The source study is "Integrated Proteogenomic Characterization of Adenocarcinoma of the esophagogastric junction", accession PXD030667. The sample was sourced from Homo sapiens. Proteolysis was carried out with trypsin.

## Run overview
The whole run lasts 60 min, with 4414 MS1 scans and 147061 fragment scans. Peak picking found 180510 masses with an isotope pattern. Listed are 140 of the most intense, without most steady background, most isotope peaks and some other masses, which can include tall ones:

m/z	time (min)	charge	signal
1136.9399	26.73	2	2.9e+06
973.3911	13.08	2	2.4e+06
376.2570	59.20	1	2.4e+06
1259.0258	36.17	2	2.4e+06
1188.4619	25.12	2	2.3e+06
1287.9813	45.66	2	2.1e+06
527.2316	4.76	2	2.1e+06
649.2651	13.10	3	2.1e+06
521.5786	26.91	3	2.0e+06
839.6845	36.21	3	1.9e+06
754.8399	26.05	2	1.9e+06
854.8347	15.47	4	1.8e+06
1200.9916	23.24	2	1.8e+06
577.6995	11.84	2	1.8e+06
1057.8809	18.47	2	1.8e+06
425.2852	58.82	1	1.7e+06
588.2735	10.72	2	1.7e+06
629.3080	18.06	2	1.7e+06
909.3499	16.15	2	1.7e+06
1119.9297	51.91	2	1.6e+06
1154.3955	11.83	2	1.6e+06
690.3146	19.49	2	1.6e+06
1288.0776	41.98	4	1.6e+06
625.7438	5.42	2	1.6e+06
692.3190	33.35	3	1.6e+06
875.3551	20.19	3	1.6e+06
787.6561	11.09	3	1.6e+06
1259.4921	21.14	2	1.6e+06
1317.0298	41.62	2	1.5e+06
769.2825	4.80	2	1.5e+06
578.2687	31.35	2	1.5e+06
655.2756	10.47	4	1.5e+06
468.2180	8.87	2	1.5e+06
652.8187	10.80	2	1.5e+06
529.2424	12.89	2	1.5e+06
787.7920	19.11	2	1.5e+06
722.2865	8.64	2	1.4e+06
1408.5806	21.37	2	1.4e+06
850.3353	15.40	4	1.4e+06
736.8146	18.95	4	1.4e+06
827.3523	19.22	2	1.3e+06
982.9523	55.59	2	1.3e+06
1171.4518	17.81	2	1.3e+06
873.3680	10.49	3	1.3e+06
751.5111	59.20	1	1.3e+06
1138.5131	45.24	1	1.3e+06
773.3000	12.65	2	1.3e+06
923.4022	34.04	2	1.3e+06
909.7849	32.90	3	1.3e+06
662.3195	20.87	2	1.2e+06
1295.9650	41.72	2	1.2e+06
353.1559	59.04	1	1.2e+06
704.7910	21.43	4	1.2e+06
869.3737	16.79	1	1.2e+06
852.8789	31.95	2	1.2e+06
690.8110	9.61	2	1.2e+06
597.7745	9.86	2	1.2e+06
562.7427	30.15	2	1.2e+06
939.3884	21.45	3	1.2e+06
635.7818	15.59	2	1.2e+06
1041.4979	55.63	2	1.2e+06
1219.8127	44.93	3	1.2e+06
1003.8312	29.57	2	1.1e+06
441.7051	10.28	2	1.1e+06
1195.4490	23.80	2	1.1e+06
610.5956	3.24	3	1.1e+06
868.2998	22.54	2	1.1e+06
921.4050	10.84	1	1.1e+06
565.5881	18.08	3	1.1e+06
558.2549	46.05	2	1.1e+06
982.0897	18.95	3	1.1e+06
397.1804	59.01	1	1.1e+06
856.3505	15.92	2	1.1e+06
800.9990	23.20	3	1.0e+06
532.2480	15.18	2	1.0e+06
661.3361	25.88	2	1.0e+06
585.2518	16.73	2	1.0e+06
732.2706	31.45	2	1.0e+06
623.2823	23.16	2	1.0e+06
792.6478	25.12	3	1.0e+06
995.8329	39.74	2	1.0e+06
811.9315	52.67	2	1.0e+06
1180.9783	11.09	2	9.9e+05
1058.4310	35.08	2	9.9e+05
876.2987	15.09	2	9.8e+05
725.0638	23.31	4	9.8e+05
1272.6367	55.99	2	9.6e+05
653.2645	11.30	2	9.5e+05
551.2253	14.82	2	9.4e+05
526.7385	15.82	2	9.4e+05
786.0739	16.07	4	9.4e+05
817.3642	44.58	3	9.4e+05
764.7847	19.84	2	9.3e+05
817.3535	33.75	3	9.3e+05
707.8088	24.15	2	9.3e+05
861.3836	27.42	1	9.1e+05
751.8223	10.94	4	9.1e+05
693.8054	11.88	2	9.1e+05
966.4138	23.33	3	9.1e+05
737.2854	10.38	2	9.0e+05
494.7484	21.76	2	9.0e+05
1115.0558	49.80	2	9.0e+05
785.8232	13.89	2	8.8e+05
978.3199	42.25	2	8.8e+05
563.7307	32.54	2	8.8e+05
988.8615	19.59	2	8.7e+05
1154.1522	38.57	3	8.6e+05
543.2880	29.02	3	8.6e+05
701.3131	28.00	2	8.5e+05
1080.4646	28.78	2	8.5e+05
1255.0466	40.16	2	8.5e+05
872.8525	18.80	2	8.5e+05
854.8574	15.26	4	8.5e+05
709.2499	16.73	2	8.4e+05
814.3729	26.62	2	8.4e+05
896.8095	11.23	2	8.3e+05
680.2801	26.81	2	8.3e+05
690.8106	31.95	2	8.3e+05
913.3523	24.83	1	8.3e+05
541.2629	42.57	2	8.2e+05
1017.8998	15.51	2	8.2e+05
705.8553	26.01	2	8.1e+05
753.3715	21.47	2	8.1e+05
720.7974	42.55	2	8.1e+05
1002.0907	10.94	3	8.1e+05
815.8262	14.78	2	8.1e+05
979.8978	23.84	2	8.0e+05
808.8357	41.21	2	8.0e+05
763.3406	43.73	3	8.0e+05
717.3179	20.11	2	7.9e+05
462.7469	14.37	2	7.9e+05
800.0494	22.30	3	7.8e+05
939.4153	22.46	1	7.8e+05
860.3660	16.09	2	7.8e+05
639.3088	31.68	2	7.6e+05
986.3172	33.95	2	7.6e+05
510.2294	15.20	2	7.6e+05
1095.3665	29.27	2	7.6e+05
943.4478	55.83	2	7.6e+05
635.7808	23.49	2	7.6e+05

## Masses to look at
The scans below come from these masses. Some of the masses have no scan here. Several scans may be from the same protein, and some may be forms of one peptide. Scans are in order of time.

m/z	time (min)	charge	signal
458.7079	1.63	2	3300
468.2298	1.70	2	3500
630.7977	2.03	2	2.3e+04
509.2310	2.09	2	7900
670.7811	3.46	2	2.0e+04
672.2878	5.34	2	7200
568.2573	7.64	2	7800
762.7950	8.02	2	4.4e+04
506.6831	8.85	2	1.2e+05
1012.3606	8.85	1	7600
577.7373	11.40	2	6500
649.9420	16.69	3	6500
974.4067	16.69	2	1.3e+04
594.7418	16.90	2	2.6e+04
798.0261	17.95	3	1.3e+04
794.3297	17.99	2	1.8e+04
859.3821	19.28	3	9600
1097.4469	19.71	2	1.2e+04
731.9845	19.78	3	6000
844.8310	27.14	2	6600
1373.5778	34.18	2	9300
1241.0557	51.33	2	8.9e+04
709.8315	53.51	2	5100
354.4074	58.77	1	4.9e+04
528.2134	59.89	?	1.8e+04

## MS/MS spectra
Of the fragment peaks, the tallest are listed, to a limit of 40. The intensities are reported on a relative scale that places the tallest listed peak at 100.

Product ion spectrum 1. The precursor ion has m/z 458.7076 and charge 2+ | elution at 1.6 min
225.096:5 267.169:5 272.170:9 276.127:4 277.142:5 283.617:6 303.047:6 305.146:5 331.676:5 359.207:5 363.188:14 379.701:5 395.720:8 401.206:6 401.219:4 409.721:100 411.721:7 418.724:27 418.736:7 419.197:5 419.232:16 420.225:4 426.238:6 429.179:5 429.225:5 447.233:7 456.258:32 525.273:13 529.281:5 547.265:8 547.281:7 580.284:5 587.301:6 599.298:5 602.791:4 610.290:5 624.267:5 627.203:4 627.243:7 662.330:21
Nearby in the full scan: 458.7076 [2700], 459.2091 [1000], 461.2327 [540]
Call: RHS(ph)PSPR
Reliability: 99%
Close rivals: nothing close
Protein: Serine/arginine repetitive matrix protein 1 (SRRM1, Q8IYB3) (or a close relative)
Identified fragments: y2 272.170; y3 359.207; y4 456.258; y5-H3PO4 525.273; y6-H3PO4 662.330; y6-H3PO4++ 331.676; b2-NH3 277.142; b3-H3PO4 363.188; b5-H3PO4 547.281; b5-H2O 627.243; parent-H3PO4++ 409.721

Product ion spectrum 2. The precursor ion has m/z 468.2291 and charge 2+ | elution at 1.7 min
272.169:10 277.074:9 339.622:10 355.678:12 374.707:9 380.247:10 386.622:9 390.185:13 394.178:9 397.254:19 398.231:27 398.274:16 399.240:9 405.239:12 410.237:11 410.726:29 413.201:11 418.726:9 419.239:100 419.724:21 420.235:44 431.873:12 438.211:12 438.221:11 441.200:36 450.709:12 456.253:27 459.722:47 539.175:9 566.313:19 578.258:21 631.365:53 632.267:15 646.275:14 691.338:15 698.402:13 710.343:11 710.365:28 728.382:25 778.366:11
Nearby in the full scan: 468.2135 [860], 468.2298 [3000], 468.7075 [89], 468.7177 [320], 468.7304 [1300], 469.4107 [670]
Call: RRS(ph)PSPR
Reliability: 70%
Close rivals: RRSPS(ph)PR 20%
The doubt is over which residue is modified.
Protein: Serine/arginine repetitive matrix protein 1 (SRRM1, Q8IYB3) (or a close relative)
Identified fragments under the best match: y2 272.169; y4 456.253; y6++ 390.185; b5-H3PO4 566.313; b5-H2O 646.275; parent-H3PO4++ 419.239; parent-NH3++ 459.722

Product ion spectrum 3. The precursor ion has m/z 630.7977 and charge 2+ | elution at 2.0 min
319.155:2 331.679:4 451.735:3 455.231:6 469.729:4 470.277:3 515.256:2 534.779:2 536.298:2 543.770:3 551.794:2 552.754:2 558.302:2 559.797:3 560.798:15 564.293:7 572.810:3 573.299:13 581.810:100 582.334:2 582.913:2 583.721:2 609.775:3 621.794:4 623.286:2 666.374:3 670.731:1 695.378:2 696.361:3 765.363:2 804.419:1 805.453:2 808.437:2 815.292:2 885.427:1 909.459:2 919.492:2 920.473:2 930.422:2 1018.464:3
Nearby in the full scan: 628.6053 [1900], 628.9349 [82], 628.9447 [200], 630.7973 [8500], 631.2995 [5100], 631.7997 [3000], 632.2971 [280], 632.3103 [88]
Call: SRSPSHT(ph)RPR
Reliability: 35%
Close rivals: S(ph)RSPSHTRPR 25%; SRS(ph)PSHTRPR 15%; SRSPS(ph)HTRPR 15%
The doubt is over which residue is modified.
Protein: Serine/arginine repetitive matrix protein 1 (SRRM1, Q8IYB3)
Identified fragments under the best match: y7 930.422; b5 515.256; y8-H3PO4 919.492; parent-H3PO4++ 581.810; parent-H2O++ 621.794

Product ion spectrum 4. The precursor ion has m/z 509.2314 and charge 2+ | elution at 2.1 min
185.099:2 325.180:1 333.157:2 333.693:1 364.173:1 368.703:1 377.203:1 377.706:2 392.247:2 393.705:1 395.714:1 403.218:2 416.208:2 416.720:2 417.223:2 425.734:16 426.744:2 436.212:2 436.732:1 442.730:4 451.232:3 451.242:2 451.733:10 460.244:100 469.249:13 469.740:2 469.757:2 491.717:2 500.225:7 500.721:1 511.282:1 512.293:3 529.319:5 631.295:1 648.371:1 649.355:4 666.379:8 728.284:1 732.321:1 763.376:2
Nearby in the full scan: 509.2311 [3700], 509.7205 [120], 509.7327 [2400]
Call: S(ph)PSHTRPR
Reliability: 95%
Close rivals: nothing close
Protein: Serine/arginine repetitive matrix protein 1 (SRRM1, Q8IYB3)
Identified fragments: y4 529.319; y5 666.379; y5++ 333.693; y6++ 377.203; y7++ 425.734; y4-NH3 512.293; y5-H2O 648.371; y5-NH3 649.355; y5-NH3++ 325.180; y7-NH3++ 417.223; b6-H2O 728.284; parent-H3PO4++ 460.244; parent-H2O++ 500.225; parent-NH3++ 500.721

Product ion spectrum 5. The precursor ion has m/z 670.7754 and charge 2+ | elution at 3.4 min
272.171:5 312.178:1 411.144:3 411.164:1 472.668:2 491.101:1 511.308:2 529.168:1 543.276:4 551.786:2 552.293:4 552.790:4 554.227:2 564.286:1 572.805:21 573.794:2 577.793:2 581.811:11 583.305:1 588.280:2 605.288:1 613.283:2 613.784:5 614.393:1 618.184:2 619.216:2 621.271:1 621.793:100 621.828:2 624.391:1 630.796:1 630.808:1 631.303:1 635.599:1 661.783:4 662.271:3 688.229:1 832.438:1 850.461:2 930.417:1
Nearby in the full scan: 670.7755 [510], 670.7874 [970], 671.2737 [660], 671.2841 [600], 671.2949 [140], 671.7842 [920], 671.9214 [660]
Call: S(ph)RS(ph)PSHTRPR
Reliability: 35%
Close rivals: SRS(ph)PSHT(ph)RPR 5%; S(ph)RSPSHT(ph)RPR 5%
The doubt is over which residue is modified.
Protein: Serine/arginine repetitive matrix protein 1 (SRRM1, Q8IYB3), if the peptide is right
Identified fragments under the best match: y2 272.171; y7 850.461; b3 491.101; y4-H2O 511.308; y7-H2O 832.438; parent-H3PO4++ 621.793; parent-H2O++ 661.783; parent-NH3++ 662.271

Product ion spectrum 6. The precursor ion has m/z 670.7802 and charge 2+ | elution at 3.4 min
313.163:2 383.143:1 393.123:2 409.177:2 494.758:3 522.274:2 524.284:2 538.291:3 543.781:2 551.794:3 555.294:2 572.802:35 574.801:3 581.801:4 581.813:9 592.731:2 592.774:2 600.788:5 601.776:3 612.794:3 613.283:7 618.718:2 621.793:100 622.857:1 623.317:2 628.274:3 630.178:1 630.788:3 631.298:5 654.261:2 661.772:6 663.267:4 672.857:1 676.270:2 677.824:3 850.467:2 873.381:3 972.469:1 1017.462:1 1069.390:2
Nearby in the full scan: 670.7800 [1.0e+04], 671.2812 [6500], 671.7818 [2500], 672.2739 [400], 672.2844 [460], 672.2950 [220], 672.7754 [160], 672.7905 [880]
Call: S(ph)RS(ph)PSHTRPR
Reliability: 75%
Close rivals: S(ph)RSPS(ph)HTRPR 5%
The doubt is over which residue is modified.
Protein: Serine/arginine repetitive matrix protein 1 (SRRM1, Q8IYB3)
Identified fragments under the best match: y7 850.467; y8 1017.462; b8 1069.390; y9-H3PO4++ 538.291; b3-H3PO4 393.123; parent-H3PO4++ 621.793; parent-H2O++ 661.772

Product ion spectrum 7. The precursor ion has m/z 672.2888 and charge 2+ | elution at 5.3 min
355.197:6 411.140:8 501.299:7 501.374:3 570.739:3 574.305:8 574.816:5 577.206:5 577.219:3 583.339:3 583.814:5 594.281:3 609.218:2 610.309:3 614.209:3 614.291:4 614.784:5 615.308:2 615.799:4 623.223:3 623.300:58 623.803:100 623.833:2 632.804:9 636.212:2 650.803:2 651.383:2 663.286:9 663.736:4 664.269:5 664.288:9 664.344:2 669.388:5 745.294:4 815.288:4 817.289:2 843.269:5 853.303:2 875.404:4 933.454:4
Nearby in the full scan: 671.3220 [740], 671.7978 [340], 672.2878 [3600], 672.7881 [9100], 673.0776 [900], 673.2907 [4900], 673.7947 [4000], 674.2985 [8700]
Call: SRS(ph)PS(ph)PAPEKK
Reliability: 60%
Close rivals: S(ph)RSPS(ph)PAPEKK 25%; S(ph)RS(ph)PSPAPEKK 5%
The doubt is over which residue is modified.
Protein: Serine/arginine repetitive matrix protein 1 (SRRM1, Q8IYB3)
Identified fragments under the best match: y4 501.299; y6 669.388; y8 933.454; b3 411.140; b7 843.269; y6-H2O 651.383; b5-H3PO4 577.219; b7-H3PO4 745.294; parent-H3PO4++ 623.300; parent-H2O++ 663.286; int. PEK 355.197

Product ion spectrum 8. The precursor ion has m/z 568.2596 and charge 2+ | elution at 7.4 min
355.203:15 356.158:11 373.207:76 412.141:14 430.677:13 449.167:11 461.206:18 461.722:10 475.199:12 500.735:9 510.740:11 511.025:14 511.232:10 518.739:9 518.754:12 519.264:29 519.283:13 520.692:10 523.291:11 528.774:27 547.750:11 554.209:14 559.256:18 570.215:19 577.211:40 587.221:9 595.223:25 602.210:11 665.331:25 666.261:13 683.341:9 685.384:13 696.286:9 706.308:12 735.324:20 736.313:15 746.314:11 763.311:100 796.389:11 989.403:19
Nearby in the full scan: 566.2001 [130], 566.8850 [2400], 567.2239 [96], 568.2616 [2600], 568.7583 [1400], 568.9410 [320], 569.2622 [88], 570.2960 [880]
Call: SRS(ph)PSPAPEK
Reliability: 55%
Close rivals: SRSPS(ph)PAPEK 25%
The doubt is over which residue is modified.
Protein: Serine/arginine repetitive matrix protein 1 (SRRM1, Q8IYB3), if the peptide is right
Identified fragments under the best match: y3 373.207; b5 595.223; b7 763.311; b9 989.403; y3-H2O 355.203; y5-H2O 523.291; b5-H2O 577.211; b7-H3PO4 665.331; a7 735.324; parent-H3PO4++ 519.264; parent-H2O++ 559.256

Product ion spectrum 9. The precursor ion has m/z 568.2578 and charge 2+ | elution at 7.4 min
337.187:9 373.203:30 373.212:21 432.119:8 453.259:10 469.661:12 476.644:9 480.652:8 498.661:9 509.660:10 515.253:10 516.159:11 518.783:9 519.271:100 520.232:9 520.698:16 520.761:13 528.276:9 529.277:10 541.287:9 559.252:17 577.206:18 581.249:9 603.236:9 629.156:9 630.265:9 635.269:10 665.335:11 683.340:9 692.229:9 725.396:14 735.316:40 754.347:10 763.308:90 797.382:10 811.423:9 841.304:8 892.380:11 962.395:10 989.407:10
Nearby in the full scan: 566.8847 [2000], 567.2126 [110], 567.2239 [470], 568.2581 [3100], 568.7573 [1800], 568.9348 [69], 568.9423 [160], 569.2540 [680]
Call: SRS(ph)PSPAPEK
Reliability: 55%
Close rivals: SRSPS(ph)PAPEK 40%
The doubt is over which residue is modified.
Protein: Serine/arginine repetitive matrix protein 1 (SRRM1, Q8IYB3)
Identified fragments under the best match: y3 373.212; y5 541.287; y7 725.396; y8 892.380; b7 763.308; b9 989.407; b5-H2O 577.206; b7-H3PO4 665.335; a7 735.316; parent-H3PO4++ 519.271; parent-H2O++ 559.252

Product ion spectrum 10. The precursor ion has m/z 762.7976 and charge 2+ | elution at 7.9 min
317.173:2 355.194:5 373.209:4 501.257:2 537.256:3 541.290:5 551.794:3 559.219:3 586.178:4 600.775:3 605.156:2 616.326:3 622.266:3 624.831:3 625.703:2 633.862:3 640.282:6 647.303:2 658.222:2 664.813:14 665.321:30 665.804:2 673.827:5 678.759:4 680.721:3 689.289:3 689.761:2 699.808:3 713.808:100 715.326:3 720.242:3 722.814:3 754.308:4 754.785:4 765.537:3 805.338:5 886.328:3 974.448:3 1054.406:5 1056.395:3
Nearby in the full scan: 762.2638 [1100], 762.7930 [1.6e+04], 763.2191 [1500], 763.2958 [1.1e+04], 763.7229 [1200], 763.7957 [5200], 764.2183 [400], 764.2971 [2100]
Call: TKS(ph)RS(ph)PS(ph)PAPEK
Reliability: 20%
Close rivals: T(ph)KSRS(ph)PS(ph)PAPEK 15%
The doubt is over which residue is modified.
Protein: Serine/arginine repetitive matrix protein 1 (SRRM1, Q8IYB3), if the peptide is right
Identified fragments under the best match: y3 373.209; y5 541.290; y7 805.338; b5 720.242; y3-H2O 355.194; b5-H3PO4 622.266; b7-H3PO4 886.328; b9-H3PO4 1054.406; parent-H3PO4++ 713.808

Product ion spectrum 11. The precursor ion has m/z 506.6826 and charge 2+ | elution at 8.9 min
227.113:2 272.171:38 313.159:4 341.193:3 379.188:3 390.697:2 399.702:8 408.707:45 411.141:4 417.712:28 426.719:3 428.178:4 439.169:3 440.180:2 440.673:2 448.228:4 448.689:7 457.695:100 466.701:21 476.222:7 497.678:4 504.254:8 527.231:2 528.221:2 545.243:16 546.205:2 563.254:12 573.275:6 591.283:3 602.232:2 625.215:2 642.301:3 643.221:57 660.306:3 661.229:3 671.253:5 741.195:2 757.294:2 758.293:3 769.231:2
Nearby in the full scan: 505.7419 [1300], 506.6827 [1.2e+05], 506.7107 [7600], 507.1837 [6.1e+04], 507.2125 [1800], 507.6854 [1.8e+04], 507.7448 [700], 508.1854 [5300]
Call: SRS(ph)YS(ph)PR
Reliability: 98%
Close rivals: nothing close
Protein: Serine/arginine repetitive matrix protein 1 (SRRM1, Q8IYB3) (or a close relative)
Identified fragments: y2 272.171; y3 439.169; y4 602.232; y5 769.231; b3 411.141; b5 741.195; y3-H3PO4 341.193; y4-H3PO4 504.254; y5-H3PO4 671.253; b2-NH3 227.113; b3-H3PO4 313.159; b4-H3PO4 476.222; b5-H3PO4 643.221; parent-H3PO4++ 457.695; parent-H2O++ 497.678

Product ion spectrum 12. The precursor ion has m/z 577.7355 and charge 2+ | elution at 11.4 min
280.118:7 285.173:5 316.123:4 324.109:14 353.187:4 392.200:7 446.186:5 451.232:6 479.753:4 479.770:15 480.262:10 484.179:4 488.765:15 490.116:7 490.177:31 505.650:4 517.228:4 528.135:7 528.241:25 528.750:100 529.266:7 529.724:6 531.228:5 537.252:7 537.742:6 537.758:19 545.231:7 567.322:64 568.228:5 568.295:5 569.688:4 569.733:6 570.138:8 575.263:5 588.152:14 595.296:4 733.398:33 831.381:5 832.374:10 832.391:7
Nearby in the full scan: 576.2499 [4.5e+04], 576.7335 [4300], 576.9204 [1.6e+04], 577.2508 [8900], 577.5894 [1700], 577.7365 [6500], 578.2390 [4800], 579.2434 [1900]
Call: RS(ph)PS(ph)PPPTR
Reliability: 90%
Close rivals: nothing close
Protein: Serine/arginine repetitive matrix protein 1 (SRRM1, Q8IYB3)
Identified fragments: y5 567.322; y7 831.381; b2 324.109; b4 588.152; y7-H3PO4 733.398; b4-H3PO4 490.177; b4-H2O 570.138; parent-H3PO4++ 528.750

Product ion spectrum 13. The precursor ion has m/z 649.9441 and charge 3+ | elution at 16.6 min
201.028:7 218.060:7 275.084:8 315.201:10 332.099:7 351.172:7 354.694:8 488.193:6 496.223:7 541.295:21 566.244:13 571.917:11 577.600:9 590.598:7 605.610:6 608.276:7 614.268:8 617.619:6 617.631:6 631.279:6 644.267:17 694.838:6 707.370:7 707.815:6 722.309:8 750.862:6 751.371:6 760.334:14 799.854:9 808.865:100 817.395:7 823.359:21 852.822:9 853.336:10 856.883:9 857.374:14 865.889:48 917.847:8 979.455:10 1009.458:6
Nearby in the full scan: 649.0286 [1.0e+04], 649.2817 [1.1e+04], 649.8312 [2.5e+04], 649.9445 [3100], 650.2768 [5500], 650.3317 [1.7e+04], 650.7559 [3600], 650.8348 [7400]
Call: GC(cam)NPSGHTQSVTT(ph)PEPAK
Reliability: 85%
Close rivals: nothing close
Protein: Breast carcinoma-amplified sequence 1 (BCAS1, O75363)
Identified fragments: y3 315.201; y5 541.295; y6 722.309; y7 823.359; y9 1009.458; y14++ 760.334; y15++ 808.865; y16++ 865.889; b2 218.060; b3 332.099; y9-H2O++ 496.223; y13-H2O++ 707.815; y15-H2O++ 799.854; y16-H2O++ 856.883; y16-NH3++ 857.374; parent-NH3+++ 644.267; int. PSGHTQ 608.276

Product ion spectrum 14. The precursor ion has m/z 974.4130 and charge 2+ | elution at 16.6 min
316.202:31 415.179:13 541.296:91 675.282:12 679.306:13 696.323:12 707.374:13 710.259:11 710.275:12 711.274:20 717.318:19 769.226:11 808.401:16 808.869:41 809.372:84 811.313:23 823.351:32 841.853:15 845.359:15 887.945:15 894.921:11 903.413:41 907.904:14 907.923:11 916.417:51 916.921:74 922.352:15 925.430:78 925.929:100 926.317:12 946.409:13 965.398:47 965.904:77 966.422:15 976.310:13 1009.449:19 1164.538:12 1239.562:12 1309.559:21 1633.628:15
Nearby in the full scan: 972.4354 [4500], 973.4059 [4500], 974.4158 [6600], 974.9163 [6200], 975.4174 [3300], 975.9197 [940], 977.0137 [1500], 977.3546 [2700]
Same neutral mass as scan 13, at another charge and at about the same time. The peaks in common include scan 13's y5, y7, y9 and y15++.
Call: GC(cam)NPSGHTQSVTT(ph)PEPAK
Reliability: 55%
Close rivals: GC(cam)NPSGHTQS(ph)VTTPEPAK 20%; GC(cam)NPSGHTQSVT(ph)TPEPAK 10%
The doubt is over which residue is modified.
Protein: Breast carcinoma-amplified sequence 1 (BCAS1, O75363)
Identified fragments under the best match: y5 541.296; y7 823.351; y9 1009.449; y15++ 808.869; b7 710.275; b8 811.313; b15 1633.628; y12-H2O++ 679.306; b9-NH3 922.352; b13-H3PO4 1309.559; parent-H3PO4++ 925.430; parent-H2O++ 965.398; parent-NH3++ 965.904; parent-H3PO4++ isotope 925.929

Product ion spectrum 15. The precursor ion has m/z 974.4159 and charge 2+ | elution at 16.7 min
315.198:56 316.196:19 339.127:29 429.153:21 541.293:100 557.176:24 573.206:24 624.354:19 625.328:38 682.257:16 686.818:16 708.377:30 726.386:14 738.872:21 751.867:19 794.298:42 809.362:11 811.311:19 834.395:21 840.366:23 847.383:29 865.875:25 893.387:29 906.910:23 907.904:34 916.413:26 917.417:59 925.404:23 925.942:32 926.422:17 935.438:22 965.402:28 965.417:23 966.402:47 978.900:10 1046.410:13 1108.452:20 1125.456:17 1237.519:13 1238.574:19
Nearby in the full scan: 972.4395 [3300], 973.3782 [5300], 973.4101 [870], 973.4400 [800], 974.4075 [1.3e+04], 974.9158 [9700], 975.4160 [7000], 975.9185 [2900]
The same neutral mass as scan 13, in a different charge state and at about the same time. Recurring here: that scan's y3, y5 and y16++.
Call: GC(cam)NPSGHTQSVTT(ph)PEPAK
Reliability: 70%
Close rivals: GC(cam)NPSGHTQS(ph)VTTPEPAK 10%; GC(cam)NPSGHTQSVT(ph)TPEPAK 10%
The doubt is over which residue is modified.
Protein: Breast carcinoma-amplified sequence 1 (BCAS1, O75363)
Identified fragments under the best match: y3 315.198; y5 541.293; y11 1238.574; y16++ 865.875; b4 429.153; b6 573.206; b8 811.311; b11 1125.456; b8-NH3 794.298; b11-NH3 1108.452; parent-H3PO4++ 925.404; parent-H2O++ 965.417

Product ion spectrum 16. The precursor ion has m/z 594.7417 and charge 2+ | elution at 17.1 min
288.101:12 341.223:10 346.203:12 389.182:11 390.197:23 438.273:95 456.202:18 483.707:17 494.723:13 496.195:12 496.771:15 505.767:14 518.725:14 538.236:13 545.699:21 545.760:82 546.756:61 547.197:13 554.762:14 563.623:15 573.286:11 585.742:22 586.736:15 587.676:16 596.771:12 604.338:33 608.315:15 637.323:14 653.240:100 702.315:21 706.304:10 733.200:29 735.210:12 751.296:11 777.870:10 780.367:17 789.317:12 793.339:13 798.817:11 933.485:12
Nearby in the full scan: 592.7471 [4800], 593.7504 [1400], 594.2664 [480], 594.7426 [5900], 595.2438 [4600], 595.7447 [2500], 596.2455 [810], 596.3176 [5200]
Call: RYS(ph)PS(ph)PPPK
Reliability: 85%
Close rivals: nothing close
Protein: Serine/arginine repetitive matrix protein 1 (SRRM1, Q8IYB3)
Identified fragments: y3 341.223; y4 438.273; y6 702.315; y6-H3PO4 604.338; b5-H3PO4 653.240; b5-H2O 733.200; parent-H3PO4++ 545.760; parent-H2O++ 585.742

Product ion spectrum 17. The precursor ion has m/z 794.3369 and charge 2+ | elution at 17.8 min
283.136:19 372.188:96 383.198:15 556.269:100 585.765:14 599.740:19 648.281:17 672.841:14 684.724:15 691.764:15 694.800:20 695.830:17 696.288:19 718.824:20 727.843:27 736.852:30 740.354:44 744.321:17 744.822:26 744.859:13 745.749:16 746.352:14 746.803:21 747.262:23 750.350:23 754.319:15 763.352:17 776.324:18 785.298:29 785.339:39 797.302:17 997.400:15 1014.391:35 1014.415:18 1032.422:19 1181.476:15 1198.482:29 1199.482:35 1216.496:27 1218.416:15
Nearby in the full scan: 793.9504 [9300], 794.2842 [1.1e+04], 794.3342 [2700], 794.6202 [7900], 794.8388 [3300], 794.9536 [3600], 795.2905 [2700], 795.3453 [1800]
Call: EPRPNSS(ph)PSPSPGQA
Reliability: 45%
Close rivals: EPRPNS(ph)SPSPSPGQA 20%
The doubt is over which residue is modified.
Protein: Sulfotransferase 2B1 (SULT2B1, O00204), if the peptide is right
Identified fragments under the best match: y4 372.188; y6 556.269; y8 740.354; b3 383.198; b9 1032.422; b11 1216.496; b7-H3PO4 750.350; b9-H2O 1014.415; b11-H2O 1198.482; b11-NH3 1199.482; b11-H2O++ 599.740; b12-H2O++ 648.281; parent-H2O++ 785.339

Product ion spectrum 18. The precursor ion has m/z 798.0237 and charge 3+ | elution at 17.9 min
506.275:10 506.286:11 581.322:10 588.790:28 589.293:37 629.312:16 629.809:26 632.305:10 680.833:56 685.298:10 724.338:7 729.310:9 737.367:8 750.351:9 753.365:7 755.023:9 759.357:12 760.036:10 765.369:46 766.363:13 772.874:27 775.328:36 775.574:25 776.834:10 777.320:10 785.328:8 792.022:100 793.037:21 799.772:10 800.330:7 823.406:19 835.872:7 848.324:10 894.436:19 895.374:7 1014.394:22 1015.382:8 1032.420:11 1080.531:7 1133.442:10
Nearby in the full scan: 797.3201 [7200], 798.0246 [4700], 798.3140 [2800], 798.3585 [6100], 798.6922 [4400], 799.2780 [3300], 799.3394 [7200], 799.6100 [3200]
Call: EPRPNSS(ph)PSPSPGQASETPHPR
Reliability: 65%
Close rivals: EPRPNS(ph)SPSPSPGQASETPHPR 25%
The doubt is over which residue is modified.
Protein: Sulfotransferase 2B1 (SULT2B1, O00204)
Identified fragments under the best match: y4 506.286; y7 823.406; y8 894.436; y11++ 588.790; y12++ 632.305; y13++ 680.833; y14++ 724.338; y15++ 772.874; b7 848.324; b9 1032.420; b15++ 785.328; b7-H3PO4 750.351; b9-H2O 1014.394; b9-NH3 1015.382; b15-NH3++ 776.834; parent-H3PO4+++ 765.369; parent-H2O+++ 792.022; y11++ isotope 589.293

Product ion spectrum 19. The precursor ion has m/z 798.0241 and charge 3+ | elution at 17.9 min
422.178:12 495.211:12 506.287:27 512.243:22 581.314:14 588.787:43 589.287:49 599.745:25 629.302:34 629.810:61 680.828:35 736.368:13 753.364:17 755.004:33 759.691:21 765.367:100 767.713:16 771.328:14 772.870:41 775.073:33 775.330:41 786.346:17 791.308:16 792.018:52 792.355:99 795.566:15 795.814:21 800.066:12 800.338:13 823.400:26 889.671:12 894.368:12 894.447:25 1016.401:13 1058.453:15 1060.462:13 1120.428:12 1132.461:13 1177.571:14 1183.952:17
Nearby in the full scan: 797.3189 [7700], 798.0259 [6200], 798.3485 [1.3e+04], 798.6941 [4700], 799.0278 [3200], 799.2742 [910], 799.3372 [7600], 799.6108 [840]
Call: EPRPNSS(ph)PSPSPGQASETPHPR
Reliability: 65%
Close rivals: EPRPNS(ph)SPSPSPGQASETPHPR 20%
The doubt is over which residue is modified.
Protein: Sulfotransferase 2B1 (SULT2B1, O00204)
Identified fragments under the best match: y6 736.368; y7 823.400; y11++ 588.787; y13++ 680.828; y15++ 772.870; y21+++ 755.004; b11-H2O++ 599.745; parent-H3PO4+++ 765.367; parent-H2O+++ 792.018; y11++ isotope 589.287; parent-H2O+++ isotope 792.355

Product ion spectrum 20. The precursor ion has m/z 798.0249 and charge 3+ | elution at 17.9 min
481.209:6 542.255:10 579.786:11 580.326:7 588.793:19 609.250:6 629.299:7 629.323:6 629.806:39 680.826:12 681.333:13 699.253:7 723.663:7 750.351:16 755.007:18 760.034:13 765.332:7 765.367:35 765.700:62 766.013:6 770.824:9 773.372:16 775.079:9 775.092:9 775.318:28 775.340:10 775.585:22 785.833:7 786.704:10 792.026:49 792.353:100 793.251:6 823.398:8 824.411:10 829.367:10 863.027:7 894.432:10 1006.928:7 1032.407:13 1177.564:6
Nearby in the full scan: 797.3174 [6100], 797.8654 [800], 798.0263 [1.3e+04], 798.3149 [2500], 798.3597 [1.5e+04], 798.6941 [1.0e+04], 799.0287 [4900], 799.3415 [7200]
Call: EPRPNSS(ph)PSPSPGQASETPHPR
Reliability: 65%
Close rivals: EPRPNSSPS(ph)PSPGQASETPHPR 20%; EPRPNS(ph)SPSPSPGQASETPHPR 5%
The doubt is over which residue is modified.
Protein: Sulfotransferase 2B1 (SULT2B1, O00204)
Identified fragments under the best match: y7 823.398; y8 894.432; y11++ 588.793; y13++ 680.826; y21+++ 755.007; b6 681.333; b9 1032.407; y11-H2O++ 579.786; b7-H3PO4 750.351; parent-H3PO4+++ 765.367; parent-H2O+++ 792.026; parent-NH3+++ 792.353; parent-H3PO4+++ isotope 765.700

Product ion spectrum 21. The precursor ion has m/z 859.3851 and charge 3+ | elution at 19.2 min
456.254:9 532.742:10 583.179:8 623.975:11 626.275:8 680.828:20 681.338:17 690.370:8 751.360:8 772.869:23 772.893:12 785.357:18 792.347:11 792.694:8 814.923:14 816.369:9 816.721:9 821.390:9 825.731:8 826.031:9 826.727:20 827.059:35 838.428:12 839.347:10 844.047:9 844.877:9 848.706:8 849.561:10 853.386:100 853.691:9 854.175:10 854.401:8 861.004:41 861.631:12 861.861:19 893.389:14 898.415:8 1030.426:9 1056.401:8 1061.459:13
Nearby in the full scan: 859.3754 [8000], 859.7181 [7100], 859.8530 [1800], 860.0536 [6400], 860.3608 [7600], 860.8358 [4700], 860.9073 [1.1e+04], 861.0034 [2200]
Call: EPRPNSSPS(ph)PSPGQASETPHPRPS
Reliability: 45%
Close rivals: EPRPNSS(ph)PSPSPGQASETPHPRPS 40%
The doubt is over which residue is modified.
Protein: Sulfotransferase 2B1 (SULT2B1, O00204), if the peptide is right
Identified fragments under the best match: y4 456.254; y6 690.370; y13++ 680.828; y15++ 772.869; y23+++ 816.369; b6 681.338; b17++ 893.389; parent-H3PO4+++ 826.727; parent-H2O+++ 853.386; parent-H3PO4+++ isotope 827.059

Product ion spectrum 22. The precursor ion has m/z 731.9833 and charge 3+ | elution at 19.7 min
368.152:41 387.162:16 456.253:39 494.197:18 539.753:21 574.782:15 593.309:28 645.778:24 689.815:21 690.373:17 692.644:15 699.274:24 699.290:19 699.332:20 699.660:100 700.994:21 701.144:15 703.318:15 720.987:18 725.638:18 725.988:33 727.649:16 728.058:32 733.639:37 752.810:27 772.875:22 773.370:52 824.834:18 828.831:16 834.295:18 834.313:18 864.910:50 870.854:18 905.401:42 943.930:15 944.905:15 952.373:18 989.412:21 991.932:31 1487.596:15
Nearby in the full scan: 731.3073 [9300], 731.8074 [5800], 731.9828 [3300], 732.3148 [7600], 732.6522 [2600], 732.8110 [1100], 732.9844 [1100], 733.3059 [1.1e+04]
Call: PNSS(ph)PSPSPGQASETPHPRPS
Reliability: 70%
Close rivals: PNS(ph)SPSPSPGQASETPHPRPS 15%
The doubt is over which residue is modified.
Protein: Sulfotransferase 2B1 (SULT2B1, O00204)
Identified fragments under the best match: y4 456.253; y5 593.309; y6 690.373; y15++ 772.875; y17++ 864.910; y19++ 991.932; b8 834.295; b4-H3PO4 368.152; parent-H3PO4+++ 699.332; parent-H2O+++ 725.988

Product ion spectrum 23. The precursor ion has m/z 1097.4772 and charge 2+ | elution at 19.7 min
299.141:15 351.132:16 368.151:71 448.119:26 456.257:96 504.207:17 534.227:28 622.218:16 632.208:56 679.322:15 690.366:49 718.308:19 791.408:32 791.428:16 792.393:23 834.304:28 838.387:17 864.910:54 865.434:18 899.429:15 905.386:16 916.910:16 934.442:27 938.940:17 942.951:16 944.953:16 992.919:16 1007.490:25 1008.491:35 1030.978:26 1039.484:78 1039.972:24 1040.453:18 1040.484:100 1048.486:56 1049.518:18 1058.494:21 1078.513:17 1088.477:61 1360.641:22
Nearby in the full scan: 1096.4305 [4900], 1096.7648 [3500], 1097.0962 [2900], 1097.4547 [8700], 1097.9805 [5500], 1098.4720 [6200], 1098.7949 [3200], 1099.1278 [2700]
Call: PNSS(ph)PSPSPGQASETPHPRPS
Reliability: 85%
Close rivals: nothing close
Protein: Sulfotransferase 2B1 (SULT2B1, O00204)
Identified fragments: y4 456.257; y6 690.366; y7 791.408; y9 1007.490; y10 1078.513; y13 1360.641; y17++ 864.910; b3 299.141; b8 834.304; y18-H3PO4++ 899.429; y19-H3PO4++ 942.951; y20-NH3++ 1040.453; b4-H3PO4 368.151; b4-H2O 448.119; b6-H2O 632.208; parent-H3PO4++ 1048.486; parent-H2O++ 1088.477

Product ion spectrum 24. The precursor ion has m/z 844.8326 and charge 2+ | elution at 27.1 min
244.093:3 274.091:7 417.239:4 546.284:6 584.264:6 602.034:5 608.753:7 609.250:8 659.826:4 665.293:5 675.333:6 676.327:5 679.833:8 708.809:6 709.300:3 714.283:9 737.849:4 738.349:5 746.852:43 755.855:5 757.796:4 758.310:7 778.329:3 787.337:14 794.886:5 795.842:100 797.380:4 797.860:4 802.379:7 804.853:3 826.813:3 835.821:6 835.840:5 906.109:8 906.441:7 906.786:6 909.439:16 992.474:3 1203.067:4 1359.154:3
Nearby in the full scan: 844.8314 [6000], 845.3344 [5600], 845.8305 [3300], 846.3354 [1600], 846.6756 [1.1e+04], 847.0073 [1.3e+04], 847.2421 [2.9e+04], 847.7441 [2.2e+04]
Call: SSSLGS(ph)T(ph)PHEELER
Reliability: 99%
Close rivals: nothing close
Protein: Eukaryotic translation initiation factor 4E transporter (EIF4ENIF1, Q9NRA8)
Identified fragments: y3 417.239; y4 546.284; y5 675.333; y7 909.439; y11++ 714.283; y12++ 757.796; y8-H3PO4 992.474; y10-H3PO4++ 608.753; y11-H3PO4++ 665.293; y12-H3PO4++ 708.809; b3-H2O 244.093; parent-H3PO4++ 795.842; parent-H2O++ 835.821; y10-H3PO4++ isotope 609.250

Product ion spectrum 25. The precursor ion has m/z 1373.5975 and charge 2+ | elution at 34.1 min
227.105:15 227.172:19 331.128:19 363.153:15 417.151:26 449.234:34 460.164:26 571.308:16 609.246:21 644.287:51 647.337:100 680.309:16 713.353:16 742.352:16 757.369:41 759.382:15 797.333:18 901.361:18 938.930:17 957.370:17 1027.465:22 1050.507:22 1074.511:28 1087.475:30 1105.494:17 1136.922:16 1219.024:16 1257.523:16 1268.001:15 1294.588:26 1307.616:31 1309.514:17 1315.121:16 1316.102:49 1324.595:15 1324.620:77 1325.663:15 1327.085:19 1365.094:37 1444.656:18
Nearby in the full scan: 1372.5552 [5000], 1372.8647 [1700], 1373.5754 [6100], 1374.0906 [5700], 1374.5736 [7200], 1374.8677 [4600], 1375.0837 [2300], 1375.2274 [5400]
Call: ASEENLLSSSSVPSADRDSS(ph)PTTNSK
Reliability: 75%
Close rivals: ASEENLLSSSSVPSADRDS(ph)SPTTNSK 15%
The doubt is over which residue is modified.
Protein: Eukaryotic translation initiation factor 4E transporter (EIF4ENIF1, Q9NRA8)
Identified fragments under the best match: y4 449.234; y6 647.337; y8 901.361; b6 644.287; b7 757.369; b11 1105.494; y10-H3PO4 1074.511; y14-H3PO4 1444.656; b11-H2O 1087.475; parent-H3PO4++ 1324.620; parent-NH3++ 1365.094; int. LL 227.172; int. SEEN 460.164

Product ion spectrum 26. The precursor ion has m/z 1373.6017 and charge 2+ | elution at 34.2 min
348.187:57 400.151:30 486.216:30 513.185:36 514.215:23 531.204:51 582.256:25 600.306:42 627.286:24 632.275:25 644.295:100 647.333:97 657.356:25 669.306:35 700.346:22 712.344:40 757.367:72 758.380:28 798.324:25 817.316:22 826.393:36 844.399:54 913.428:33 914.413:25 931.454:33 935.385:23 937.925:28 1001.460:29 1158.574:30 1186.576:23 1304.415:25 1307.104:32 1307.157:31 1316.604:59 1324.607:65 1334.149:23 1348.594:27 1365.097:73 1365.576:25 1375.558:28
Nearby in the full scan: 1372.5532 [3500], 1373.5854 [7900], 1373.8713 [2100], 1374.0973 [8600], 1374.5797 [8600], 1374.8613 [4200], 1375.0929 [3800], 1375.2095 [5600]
Call: ASEENLLSSSSVPSADRDSS(ph)PTTNSK
Reliability: 50%
Close rivals: ASEENLLSS(ph)SSVPSADRDSSPTTNSK 10%; ASEENLLSSSSVPSADRDS(ph)SPTTNSK 5%; ASEENLLS(ph)SSSVPSADRDSSPTTNSK 5%
The doubt is over which residue is modified.
Protein: Eukaryotic translation initiation factor 4E transporter (EIF4ENIF1, Q9NRA8), if the peptide is right
Identified fragments under the best match: y3 348.187; y6 647.333; b5 531.204; b6 644.295; b7 757.367; b8 844.399; b9 931.454; b5-H2O 513.185; b8-H2O 826.393; b9-H2O 913.428; b9-NH3 914.413; b10-NH3 1001.460; b12-H2O 1186.576; parent-H3PO4++ 1324.607; parent-NH3++ 1365.097; int. EENL 486.216

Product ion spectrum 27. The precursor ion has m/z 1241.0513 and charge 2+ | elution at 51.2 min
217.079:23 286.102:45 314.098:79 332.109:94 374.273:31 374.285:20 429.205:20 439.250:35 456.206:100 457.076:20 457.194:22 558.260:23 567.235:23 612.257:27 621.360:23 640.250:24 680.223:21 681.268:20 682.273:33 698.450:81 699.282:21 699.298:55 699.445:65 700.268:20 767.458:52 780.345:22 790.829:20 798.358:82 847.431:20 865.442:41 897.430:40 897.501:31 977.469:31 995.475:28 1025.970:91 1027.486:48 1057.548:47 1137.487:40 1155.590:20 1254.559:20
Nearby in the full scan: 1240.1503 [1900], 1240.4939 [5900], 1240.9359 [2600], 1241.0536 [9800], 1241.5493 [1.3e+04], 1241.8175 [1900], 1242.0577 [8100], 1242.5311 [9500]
Call: EDSVPTGAEENVVC(cam)ES(ph)PVEIIK
Reliability: 90%
Close rivals: nothing close
Protein: Breast carcinoma-amplified sequence 1 (BCAS1, O75363)
Identified fragments: y6 698.450; y7 865.442; y18++ 1025.970; b3 332.109; y7-H3PO4 767.458; y7-H2O 847.431; y8-NH3 977.469; y9-NH3 1137.487; y10-H3PO4 1155.590; b3-H2O 314.098; a2 217.079; int. PTGAE 456.206; int. C(cam)ES(ph) 457.076

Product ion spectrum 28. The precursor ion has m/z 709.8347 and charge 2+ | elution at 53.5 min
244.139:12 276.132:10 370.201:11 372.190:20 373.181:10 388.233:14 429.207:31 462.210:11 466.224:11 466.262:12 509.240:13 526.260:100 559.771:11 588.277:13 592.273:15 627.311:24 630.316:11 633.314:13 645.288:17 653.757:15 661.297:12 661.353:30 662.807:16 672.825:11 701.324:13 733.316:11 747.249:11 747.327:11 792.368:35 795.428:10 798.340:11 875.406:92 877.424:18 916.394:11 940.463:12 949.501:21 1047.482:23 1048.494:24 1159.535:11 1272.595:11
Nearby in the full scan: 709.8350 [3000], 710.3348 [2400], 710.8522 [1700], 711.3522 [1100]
Call: IPS(ph)PIGFTPGPQQ
Reliability: 99%
Close rivals: nothing close
Protein: Eukaryotic translation initiation factor 4E transporter (EIF4ENIF1, Q9NRA8)
Identified fragments: y3 372.190; y4 429.207; y5 526.260; y6 627.311; b5 588.277; b7 792.368; b10 1047.482; b12 1272.595; y5-NH3 509.240; b8-H3PO4 795.428; b8-H2O 875.406; b10-H3PO4 949.501; parent-NH3++ 701.324; b10 isotope 1048.494

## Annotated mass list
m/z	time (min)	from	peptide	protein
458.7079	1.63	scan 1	RHS(ph)PSPR	SRRM1 (or a close relative)
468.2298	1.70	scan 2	RRS(ph)PSPR (site uncertain)	SRRM1 (or a close relative)
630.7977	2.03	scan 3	SRSPSHT(ph)RPR (site uncertain)	SRRM1
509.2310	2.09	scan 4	S(ph)PSHTRPR	SRRM1
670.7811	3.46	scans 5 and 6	S(ph)RS(ph)PSHTRPR (site uncertain)	SRRM1
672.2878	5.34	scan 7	SRS(ph)PS(ph)PAPEKK (site uncertain)	SRRM1
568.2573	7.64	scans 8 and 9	SRS(ph)PSPAPEK (site uncertain)	SRRM1
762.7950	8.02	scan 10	TKS(ph)RS(ph)PS(ph)PAPEK (only a guess)	SRRM1, if the peptide is right
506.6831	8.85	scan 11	SRS(ph)YS(ph)PR	SRRM1 (or a close relative)
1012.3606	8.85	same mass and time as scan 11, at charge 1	SRS(ph)YS(ph)PR	SRRM1 (or a close relative)
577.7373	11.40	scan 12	RS(ph)PS(ph)PPPTR	SRRM1
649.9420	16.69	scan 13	GC(cam)NPSGHTQSVTT(ph)PEPAK	BCAS1
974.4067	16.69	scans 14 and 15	GC(cam)NPSGHTQSVTT(ph)PEPAK (site uncertain)	BCAS1
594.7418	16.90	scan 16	RYS(ph)PS(ph)PPPK	SRRM1
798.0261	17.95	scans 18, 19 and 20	EPRPNSS(ph)PSPSPGQASETPHPR (site uncertain)	SULT2B1
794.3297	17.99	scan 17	EPRPNSS(ph)PSPSPGQA (only a guess)	SULT2B1, if the peptide is right
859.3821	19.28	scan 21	EPRPNSSPS(ph)PSPGQASETPHPRPS (only a guess)	SULT2B1, if the peptide is right
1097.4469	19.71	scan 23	PNSS(ph)PSPSPGQASETPHPRPS	SULT2B1
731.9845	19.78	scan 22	PNSS(ph)PSPSPGQASETPHPRPS (site uncertain)	SULT2B1
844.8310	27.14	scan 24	SSSLGS(ph)T(ph)PHEELER	EIF4ENIF1
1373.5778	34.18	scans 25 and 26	ASEENLLSSSSVPSADRDSS(ph)PTTNSK (site uncertain)	EIF4ENIF1
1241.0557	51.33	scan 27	EDSVPTGAEENVVC(cam)ES(ph)PVEIIK	BCAS1
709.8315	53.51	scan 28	IPS(ph)PIGFTPGPQQ	EIF4ENIF1
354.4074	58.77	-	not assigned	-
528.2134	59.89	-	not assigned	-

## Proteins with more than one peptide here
- Scans 1, 2, 3, 4, 6, 7, 9, 11, 12 and 16: 9 peptides of Serine/arginine repetitive matrix protein 1 (SRRM1, Q8IYB3). These scans cover residues 207-217, 290-299, 306-312, 548-556, 588-594, 603-611 and 681-687 of its 904 residues. 3 of the peptides could also come from a close relative. Scans 5, 8 and 10 may belong here too.
- Scans 13, 14, 15 and 27: 2 peptides of Breast carcinoma-amplified sequence 1 (BCAS1, O75363). These scans cover residues 342-359 and 384-405 of its 584 residues.
- Scans 18, 19, 20, 22 and 23: 2 peptides of Sulfotransferase 2B1 (SULT2B1, O00204). These scans cover residues 342-365 of its 365 residues. Scans 17 and 21 may belong here too.
- Scans 24, 25 and 28: 3 peptides of Eukaryotic translation initiation factor 4E transporter (EIF4ENIF1, Q9NRA8). These scans cover residues 351-364, 585-597 and 733-758 of its 985 residues. Scan 26 may belong here too.